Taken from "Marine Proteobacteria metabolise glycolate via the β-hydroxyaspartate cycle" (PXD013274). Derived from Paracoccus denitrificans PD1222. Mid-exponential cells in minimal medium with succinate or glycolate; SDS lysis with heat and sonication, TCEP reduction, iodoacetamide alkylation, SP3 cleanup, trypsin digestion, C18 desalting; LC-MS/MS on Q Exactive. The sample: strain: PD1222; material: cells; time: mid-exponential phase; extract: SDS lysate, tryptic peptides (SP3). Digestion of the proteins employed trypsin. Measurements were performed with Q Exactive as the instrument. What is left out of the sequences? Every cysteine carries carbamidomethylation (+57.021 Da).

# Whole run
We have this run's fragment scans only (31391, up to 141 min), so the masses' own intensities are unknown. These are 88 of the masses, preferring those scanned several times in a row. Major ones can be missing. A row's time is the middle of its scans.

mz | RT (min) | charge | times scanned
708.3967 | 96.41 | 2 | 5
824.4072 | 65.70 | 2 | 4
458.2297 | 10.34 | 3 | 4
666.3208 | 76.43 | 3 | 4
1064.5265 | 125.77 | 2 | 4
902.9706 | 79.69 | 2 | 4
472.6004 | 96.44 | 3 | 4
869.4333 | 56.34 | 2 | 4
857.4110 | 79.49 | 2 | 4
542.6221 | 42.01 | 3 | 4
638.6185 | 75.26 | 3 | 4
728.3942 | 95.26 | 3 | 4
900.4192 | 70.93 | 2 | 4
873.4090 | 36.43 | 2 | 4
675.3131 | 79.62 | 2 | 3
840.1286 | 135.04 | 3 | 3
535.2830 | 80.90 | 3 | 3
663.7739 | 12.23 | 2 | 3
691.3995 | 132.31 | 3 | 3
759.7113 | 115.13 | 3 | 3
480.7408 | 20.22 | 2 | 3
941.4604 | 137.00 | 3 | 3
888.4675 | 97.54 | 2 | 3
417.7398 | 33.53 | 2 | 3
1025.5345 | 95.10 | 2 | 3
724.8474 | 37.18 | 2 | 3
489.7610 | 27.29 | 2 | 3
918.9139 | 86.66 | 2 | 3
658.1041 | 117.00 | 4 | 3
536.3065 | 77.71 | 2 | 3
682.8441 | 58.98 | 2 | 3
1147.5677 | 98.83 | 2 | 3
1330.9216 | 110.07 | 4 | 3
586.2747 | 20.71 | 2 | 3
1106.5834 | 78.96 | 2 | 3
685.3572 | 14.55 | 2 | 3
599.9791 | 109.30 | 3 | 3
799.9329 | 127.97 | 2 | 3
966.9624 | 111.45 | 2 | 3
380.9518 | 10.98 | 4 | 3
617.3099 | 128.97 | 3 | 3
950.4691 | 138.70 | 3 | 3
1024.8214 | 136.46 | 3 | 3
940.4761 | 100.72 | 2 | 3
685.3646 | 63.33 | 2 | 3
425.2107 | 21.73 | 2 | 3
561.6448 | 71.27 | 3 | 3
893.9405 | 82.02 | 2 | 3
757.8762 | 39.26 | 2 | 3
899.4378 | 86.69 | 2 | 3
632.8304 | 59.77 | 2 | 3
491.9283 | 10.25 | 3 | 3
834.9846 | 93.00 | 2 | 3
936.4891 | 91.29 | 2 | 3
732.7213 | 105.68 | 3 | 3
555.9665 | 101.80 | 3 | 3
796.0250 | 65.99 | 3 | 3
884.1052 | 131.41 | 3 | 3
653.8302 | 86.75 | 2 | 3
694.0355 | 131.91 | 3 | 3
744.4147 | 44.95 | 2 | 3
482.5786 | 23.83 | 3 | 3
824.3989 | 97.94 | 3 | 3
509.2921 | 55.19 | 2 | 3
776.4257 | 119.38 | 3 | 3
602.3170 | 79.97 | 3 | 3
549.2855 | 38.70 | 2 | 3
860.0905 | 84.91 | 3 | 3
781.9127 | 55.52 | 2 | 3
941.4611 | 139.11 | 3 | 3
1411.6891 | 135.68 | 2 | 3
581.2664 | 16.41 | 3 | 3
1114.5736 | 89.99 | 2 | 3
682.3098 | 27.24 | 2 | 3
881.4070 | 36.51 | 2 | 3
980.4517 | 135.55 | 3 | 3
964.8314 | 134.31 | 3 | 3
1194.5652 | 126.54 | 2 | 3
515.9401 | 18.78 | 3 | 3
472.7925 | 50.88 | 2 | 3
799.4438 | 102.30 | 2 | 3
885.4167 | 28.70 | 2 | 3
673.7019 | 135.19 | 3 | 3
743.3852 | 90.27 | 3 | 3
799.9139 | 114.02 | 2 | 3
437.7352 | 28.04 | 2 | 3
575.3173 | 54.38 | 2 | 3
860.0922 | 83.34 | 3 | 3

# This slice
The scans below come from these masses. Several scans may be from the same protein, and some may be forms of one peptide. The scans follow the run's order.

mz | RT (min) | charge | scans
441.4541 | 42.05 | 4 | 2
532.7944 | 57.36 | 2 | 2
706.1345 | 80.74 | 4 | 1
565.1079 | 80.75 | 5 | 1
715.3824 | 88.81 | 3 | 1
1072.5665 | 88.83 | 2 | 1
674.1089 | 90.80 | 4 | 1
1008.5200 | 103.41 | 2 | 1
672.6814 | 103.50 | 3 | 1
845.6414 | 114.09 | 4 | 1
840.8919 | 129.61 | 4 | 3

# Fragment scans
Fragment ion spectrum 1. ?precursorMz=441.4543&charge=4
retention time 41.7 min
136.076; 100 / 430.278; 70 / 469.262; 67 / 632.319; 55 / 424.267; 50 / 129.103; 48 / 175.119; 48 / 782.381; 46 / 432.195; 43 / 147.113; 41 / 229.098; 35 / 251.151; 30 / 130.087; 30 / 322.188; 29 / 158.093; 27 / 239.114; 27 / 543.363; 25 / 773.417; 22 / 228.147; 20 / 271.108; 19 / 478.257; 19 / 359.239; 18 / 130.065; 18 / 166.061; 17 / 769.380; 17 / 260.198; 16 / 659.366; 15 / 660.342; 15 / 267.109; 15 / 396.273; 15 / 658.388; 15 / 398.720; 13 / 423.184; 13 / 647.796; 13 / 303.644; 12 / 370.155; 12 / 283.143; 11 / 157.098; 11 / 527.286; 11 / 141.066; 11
ID: HTMVHEQMHYFFR
Conf.: secure
Fragment annotation: 136.076 is immonium Y, 158.093 is y1-NH3, 175.119 is y1, 239.114 is b2, 267.109 is internal HE, 303.644 is b5²⁺, 322.188 is y2, 370.155 is b3, 432.195 is b7²⁺, 632.319 is y4, 647.796 is y9²⁺, 769.380 is y5

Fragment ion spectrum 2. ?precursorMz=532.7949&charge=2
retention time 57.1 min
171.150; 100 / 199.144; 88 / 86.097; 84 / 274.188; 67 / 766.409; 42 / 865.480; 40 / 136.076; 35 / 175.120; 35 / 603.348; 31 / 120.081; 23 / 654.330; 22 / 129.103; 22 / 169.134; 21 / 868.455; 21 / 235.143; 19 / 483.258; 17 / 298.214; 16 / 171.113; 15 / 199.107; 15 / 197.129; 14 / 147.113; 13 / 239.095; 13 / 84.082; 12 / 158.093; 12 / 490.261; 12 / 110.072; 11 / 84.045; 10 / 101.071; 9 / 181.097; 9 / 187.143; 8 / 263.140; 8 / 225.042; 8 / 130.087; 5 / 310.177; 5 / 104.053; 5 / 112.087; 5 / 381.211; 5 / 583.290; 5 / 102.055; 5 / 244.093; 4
ID: VPTIAAMAYK
Conf.: secure
Fragment annotation: 84.082 is immonium K-NH3, 86.097 is immonium L/I, 104.053 is immonium M, 129.103 is y1-H2O, 130.087 is y1-NH3, 136.076 is immonium Y, 147.113 is y1, 169.134 is a2, 197.129 is b2, 310.177 is y2, 381.211 is y3, 483.258 is y9²⁺, 583.290 is y5, 654.330 is y6, 868.455 is y8

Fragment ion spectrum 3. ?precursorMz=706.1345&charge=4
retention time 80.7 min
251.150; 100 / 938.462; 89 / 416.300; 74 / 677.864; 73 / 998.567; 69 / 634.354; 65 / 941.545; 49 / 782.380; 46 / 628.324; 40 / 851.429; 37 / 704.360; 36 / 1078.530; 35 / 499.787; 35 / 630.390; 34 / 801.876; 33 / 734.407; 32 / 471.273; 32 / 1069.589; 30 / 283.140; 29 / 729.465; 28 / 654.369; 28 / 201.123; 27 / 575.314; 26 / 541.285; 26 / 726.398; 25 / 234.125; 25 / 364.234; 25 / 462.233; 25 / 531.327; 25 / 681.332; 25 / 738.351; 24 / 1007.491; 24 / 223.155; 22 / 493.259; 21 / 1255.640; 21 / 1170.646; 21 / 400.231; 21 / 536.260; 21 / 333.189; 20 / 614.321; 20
ID: LHLEGKDYDLAVLSPTAGPDVVDIRK
Conf.: secure
Fragment annotation: 201.123 is internal LS, 223.155 is a2, 251.150 is b2, 364.234 is b3, 416.300 is y3, 471.273 is y8²⁺, 499.787 is y9²⁺, 531.327 is y4, 536.260 is b9²⁺, 628.324 is b11²⁺, 630.390 is y5, 634.354 is y12²⁺, 677.864 is b12²⁺, 729.465 is y6, 734.407 is b13²⁺, 938.462 is b8-H2O, 941.545 is y8, 998.567 is y9, 1069.589 is y10, 1170.646 is y11, 1255.640 is b11

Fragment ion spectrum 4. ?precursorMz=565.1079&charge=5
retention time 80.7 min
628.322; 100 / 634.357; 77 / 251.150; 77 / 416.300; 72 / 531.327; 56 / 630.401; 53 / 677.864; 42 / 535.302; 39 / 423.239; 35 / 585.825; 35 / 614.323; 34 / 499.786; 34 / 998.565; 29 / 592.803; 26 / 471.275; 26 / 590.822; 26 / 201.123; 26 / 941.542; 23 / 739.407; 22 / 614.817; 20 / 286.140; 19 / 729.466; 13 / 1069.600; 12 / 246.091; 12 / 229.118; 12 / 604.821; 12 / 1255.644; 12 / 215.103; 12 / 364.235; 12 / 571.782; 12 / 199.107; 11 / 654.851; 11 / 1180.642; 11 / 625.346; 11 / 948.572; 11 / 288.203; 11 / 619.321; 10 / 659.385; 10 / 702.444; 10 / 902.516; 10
Same neutral mass as scan 3, in a different charge state and at about the same time. The peaks in common include scan 3's y5, y6, y8, y8²⁺, y9, y9²⁺, y10 and y12²⁺.
ID: LHLEGKDYDLAVLSPTAGPDVVDIRK
Conf.: secure
Fragment annotation: 199.107 is internal PT, 201.123 is internal LS, 215.103 is internal DV, 229.118 is internal DL, 251.150 is b2, 286.140 is internal SPT, 364.235 is b3, 416.300 is y3, 423.239 is y12³⁺, 471.275 is y8²⁺, 499.786 is y9²⁺, 531.327 is y4, 535.302 is y10²⁺, 585.825 is y11²⁺, 592.803 is b10²⁺, 619.321 is b11-H2O²⁺, 625.346 is y12-H2O²⁺, 628.322 is b11²⁺, 630.401 is y5, 634.357 is y12²⁺, 677.864 is b12²⁺, 729.466 is y6, 941.542 is y8, 998.565 is y9, 1069.600 is y10, 1255.644 is b11

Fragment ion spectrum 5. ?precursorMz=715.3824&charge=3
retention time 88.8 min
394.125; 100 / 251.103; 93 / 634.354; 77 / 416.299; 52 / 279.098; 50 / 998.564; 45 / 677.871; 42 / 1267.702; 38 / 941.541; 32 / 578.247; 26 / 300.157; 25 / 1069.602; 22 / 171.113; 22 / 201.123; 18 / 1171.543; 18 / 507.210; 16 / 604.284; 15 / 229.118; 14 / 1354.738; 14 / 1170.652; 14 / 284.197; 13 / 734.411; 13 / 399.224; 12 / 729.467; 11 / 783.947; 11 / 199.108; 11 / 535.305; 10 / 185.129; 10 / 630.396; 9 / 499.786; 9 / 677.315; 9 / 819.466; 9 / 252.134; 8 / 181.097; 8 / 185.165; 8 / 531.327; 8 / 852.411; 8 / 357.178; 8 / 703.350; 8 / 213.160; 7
Relative to scan 4, the neutral mass is about 677.38 Da lighter. Shared peaks include scan 4's y5, y6, y8, y9, y9²⁺, y10, y10²⁺ and y12²⁺.
ID: DYDLAVLSPTAGPDVVDIRK
Conf.: secure
Fragment annotation: 171.113 is internal AV, 181.097 is internal PT-H2O, 185.129 is internal LA, 185.165 is internal VL-CO, 199.108 is internal PT, 201.123 is internal LS, 213.160 is internal VL, 229.118 is internal DL, 251.103 is a2, 279.098 is b2, 284.197 is internal LAV, 300.157 is internal DLA, 357.178 is internal SPTA, 394.125 is b3, 399.224 is internal DLAV, 416.299 is y3, 499.786 is y9²⁺, 507.210 is b4, 531.327 is y4, 535.305 is y10²⁺, 578.247 is b5, 630.396 is y5, 634.354 is y12²⁺, 677.315 is b6, 677.871 is y13²⁺, 729.467 is y6, 734.411 is y14²⁺, 783.947 is y15²⁺, 819.466 is y16²⁺, 941.541 is y8, 998.564 is y9, 1069.602 is y10, 1170.652 is y11, 1267.702 is y12, 1354.738 is y13

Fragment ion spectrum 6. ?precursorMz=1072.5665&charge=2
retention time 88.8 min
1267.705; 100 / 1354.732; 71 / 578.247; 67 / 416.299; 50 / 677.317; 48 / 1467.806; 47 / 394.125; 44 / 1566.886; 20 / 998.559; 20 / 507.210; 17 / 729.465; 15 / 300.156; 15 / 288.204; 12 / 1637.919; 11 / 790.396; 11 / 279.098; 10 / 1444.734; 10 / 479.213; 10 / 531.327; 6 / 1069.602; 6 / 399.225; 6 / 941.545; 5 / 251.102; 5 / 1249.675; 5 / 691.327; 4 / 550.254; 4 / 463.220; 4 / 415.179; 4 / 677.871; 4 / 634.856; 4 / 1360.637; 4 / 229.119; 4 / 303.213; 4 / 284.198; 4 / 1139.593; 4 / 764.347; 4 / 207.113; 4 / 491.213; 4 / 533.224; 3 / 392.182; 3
Same neutral mass as scan 5, at another charge and at about the same time. Recurring here: that scan's y4, y6, y8, y9, y10, y12, y13 and y13²⁺.
ID: DYDLAVLSPTAGPDVVDIRK
Conf.: secure
Fragment annotation: 229.119 is internal DL, 251.102 is a2, 279.098 is b2, 284.198 is internal LAV, 300.156 is internal DLA, 303.213 is y2, 392.182 is internal YDL, 394.125 is b3, 399.225 is internal DLAV, 416.299 is y3, 463.220 is internal YDLA, 479.213 is a4, 507.210 is b4, 531.327 is y4, 550.254 is a5, 578.247 is b5, 677.317 is b6, 677.871 is y13²⁺, 729.465 is y6, 790.396 is b7, 941.545 is y8, 998.559 is y9, 1069.602 is y10, 1267.705 is y12, 1354.732 is y13, 1467.806 is y14, 1566.886 is y15, 1637.919 is y16

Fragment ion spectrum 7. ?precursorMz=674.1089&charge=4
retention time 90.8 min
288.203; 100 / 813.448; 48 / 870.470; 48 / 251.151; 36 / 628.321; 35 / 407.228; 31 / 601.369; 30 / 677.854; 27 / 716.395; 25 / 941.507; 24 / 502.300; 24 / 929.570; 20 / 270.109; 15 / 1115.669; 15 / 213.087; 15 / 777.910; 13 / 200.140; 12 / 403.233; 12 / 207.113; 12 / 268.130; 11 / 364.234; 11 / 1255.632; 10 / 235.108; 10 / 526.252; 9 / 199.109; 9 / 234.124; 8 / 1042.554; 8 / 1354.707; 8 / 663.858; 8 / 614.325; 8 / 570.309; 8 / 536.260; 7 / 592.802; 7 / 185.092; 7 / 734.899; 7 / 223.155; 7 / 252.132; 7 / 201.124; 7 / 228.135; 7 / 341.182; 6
Compared with scan 4, the neutral mass is about 128.10 Da lighter. The peaks in common include scan 4's b2, b3, b10²⁺, b11, b11²⁺ and b12²⁺. Moved by the same mass: scan 4's y3 to 288.203 (y2 here), y4 to 403.233 (y3 here), y5 to 502.300 (y4 here), y6 to 601.369 (y5 here), y8 to 813.448 (y7 here).
ID: LHLEGKDYDLAVLSPTAGPDVVDIR
Conf.: secure
Fragment annotation: 185.092 is internal SP, 199.109 is internal PT, 201.124 is internal LS, 213.087 is internal PD, 223.155 is a2, 251.151 is b2, 270.109 is internal GPD, 288.203 is y2, 364.234 is b3, 403.233 is y3, 407.228 is y7²⁺, 502.300 is y4, 526.252 is internal PDVVD, 536.260 is b9²⁺, 570.309 is y11²⁺, 592.802 is b10²⁺, 601.369 is y5, 628.321 is b11²⁺, 677.854 is b12²⁺, 716.395 is y6, 777.910 is b14²⁺, 813.448 is y7, 870.470 is y8, 941.507 is y9, 1042.554 is y10, 1255.632 is b11, 1354.707 is b12

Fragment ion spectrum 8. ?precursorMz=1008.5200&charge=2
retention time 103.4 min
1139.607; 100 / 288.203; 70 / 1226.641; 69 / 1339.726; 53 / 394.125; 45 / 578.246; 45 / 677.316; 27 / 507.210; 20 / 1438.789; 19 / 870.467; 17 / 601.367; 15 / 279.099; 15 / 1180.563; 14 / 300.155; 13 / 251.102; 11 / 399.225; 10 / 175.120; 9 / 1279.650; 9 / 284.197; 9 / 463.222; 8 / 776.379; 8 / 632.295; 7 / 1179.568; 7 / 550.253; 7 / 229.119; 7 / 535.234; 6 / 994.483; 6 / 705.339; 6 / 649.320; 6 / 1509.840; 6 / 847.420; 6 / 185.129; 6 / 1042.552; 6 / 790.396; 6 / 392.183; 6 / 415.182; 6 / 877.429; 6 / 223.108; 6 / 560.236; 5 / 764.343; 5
Compared with scan 6, this peptide measures about 128.09 Da lighter. Recurring here: scan 6's b2, b3, b4, b5, b6 and b7. Moved by the same mass: that scan's y2 to 175.120 (y1 here), y3 to 288.203 (y2 here), y6 to 601.367 (y5 here), y9 to 870.467 (y8 here), y12 to 1139.607 (y11 here).
ID: DYDLAVLSPTAGPDVVDIR
Conf.: secure
Fragment annotation: 175.120 is y1, 185.129 is internal LA, 229.119 is internal DL, 251.102 is a2, 279.099 is b2, 284.197 is internal LAV, 288.203 is y2, 300.155 is internal DLA, 392.183 is internal YDL, 394.125 is b3, 399.225 is internal DLAV, 463.222 is internal YDLA, 507.210 is b4, 550.253 is a5, 560.236 is b5-H2O, 578.246 is b5, 601.367 is y5, 649.320 is a6, 677.316 is b6, 790.396 is b7, 870.467 is y8, 877.429 is b8, 1042.552 is y10, 1139.607 is y11, 1226.641 is y12, 1339.726 is y13, 1438.789 is y14, 1509.840 is y15

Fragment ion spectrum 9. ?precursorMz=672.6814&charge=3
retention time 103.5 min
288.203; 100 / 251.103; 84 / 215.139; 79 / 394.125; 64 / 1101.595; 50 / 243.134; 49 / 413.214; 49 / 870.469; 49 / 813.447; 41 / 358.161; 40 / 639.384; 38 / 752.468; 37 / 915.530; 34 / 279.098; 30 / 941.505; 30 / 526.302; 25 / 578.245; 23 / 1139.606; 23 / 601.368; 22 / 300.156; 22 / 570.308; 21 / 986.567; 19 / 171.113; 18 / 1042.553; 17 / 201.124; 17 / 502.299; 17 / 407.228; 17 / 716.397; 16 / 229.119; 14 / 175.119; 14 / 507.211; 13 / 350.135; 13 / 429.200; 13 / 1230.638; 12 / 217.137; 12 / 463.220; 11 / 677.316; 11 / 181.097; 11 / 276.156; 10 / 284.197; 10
The same neutral mass as scan 8, in a different charge state and at about the same time. The peaks in common include scan 8's b5, b6, y1, y2, y5, y8, y10 and y11.
ID: DYDLAVLSPTAGPDVVDIR
Conf.: secure
Fragment annotation: 171.113 is internal AV, 175.119 is y1, 201.124 is internal LS, 229.119 is internal DL, 251.103 is a2, 279.098 is b2, 284.197 is internal LAV, 288.203 is y2, 300.156 is internal DLA, 394.125 is b3, 407.228 is y7²⁺, 429.200 is internal DVVD, 463.220 is internal YDLA, 502.299 is y4, 507.211 is b4, 570.308 is y11²⁺, 578.245 is b5, 601.368 is y5, 677.316 is b6, 716.397 is y6, 813.447 is y7, 870.469 is y8, 941.505 is y9, 1042.553 is y10, 1139.606 is y11

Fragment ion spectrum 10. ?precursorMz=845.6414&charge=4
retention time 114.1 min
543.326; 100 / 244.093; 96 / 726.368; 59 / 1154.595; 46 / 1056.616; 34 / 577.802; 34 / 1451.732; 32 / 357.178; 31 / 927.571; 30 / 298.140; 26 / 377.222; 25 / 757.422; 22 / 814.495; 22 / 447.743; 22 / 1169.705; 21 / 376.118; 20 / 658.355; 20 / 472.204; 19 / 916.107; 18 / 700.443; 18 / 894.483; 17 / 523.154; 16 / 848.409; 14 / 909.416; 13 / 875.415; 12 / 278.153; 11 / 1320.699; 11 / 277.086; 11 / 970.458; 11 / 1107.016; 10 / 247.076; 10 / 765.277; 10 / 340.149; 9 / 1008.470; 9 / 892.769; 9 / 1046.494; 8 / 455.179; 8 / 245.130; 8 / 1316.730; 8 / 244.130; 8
ID: NELDYASNFLHMCFSVPAEPYHVDPALSR
Conf.: probable
Fragment annotation: 244.093 is b2, 298.140 is internal PAE, 340.149 is b3-NH3, 357.178 is b3, 447.743 is y8²⁺, 455.179 is b4-NH3, 472.204 is b4, 543.326 is y5, 577.802 is y10²⁺, 658.355 is y6, 726.368 is y13²⁺, 757.422 is y7, 894.483 is y8, 1008.470 is y26³⁺, 1107.016 is y19²⁺, 1154.595 is y10, 1451.732 is y13

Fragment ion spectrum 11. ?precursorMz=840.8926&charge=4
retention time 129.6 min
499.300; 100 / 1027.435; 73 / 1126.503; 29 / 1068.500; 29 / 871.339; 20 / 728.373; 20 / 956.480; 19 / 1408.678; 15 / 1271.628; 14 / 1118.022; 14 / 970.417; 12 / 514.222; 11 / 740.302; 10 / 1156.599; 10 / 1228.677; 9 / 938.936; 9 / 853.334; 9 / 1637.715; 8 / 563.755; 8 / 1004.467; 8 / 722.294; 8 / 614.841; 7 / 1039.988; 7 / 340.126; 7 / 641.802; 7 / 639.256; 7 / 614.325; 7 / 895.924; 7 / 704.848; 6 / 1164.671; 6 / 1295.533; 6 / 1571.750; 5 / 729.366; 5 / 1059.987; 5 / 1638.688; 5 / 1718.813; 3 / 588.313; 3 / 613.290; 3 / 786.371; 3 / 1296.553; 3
ID: DSHPMATMVGVVGAMSAFYHDSIDINDPVQR
Conf.: secure
Fragment annotation: 340.126 is b3, 499.300 is y4, 514.222 is b10²⁺, 563.755 is b11²⁺, 613.290 is b12²⁺, 614.325 is y5, 639.256 is b6, 641.802 is b13²⁺, 704.848 is y12²⁺, 722.294 is b7-H2O, 728.373 is y6, 740.302 is b7, 786.371 is y13²⁺, 853.334 is b8-H2O, 871.339 is b8, 938.936 is y16²⁺, 956.480 is y8, 970.417 is b9, 1004.467 is y17²⁺, 1027.435 is b10, 1039.988 is y18²⁺, 1059.987 is y19-NH3²⁺, 1068.500 is y19²⁺, 1118.022 is y20²⁺, 1126.503 is b11, 1156.599 is y10, 1271.628 is y11, 1408.678 is y12, 1571.750 is y13, 1718.813 is y14

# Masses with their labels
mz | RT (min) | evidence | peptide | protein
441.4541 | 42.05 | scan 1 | HTMVHEQMHYFFR | Citrate synthase (A1B8D9)
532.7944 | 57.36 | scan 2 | VPTIAAMAYK | Citrate synthase (A1B8D9)
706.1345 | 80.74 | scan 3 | LHLEGKDYDLAVLSPTAGPDVVDIRK | Citrate synthase (A1B8D9)
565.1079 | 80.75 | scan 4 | LHLEGKDYDLAVLSPTAGPDVVDIRK | Citrate synthase (A1B8D9)
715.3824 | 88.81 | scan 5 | DYDLAVLSPTAGPDVVDIRK | Citrate synthase (A1B8D9)
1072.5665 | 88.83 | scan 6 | DYDLAVLSPTAGPDVVDIRK | Citrate synthase (A1B8D9)
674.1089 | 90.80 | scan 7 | LHLEGKDYDLAVLSPTAGPDVVDIR | Citrate synthase (A1B8D9)
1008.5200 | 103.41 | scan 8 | DYDLAVLSPTAGPDVVDIR | Citrate synthase (A1B8D9)
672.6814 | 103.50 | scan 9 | DYDLAVLSPTAGPDVVDIR | Citrate synthase (A1B8D9)
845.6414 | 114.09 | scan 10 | NELDYASNFLHMCFSVPAEPYHVDPALSR | Citrate synthase (A1B8D9)
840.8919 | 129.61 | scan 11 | DSHPMATMVGVVGAMSAFYHDSIDINDPVQR | Citrate synthase (A1B8D9)

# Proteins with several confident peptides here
- Scans 1, 2, 3, 4, 5, 6, 7, 8, 9, 10 and 11: 8 peptides of Citrate synthase (Pden_3716, A1B8D9). These scans cover residues 9-34, 112-124, 129-159, 170-179 and 191-219 of its 430 residues.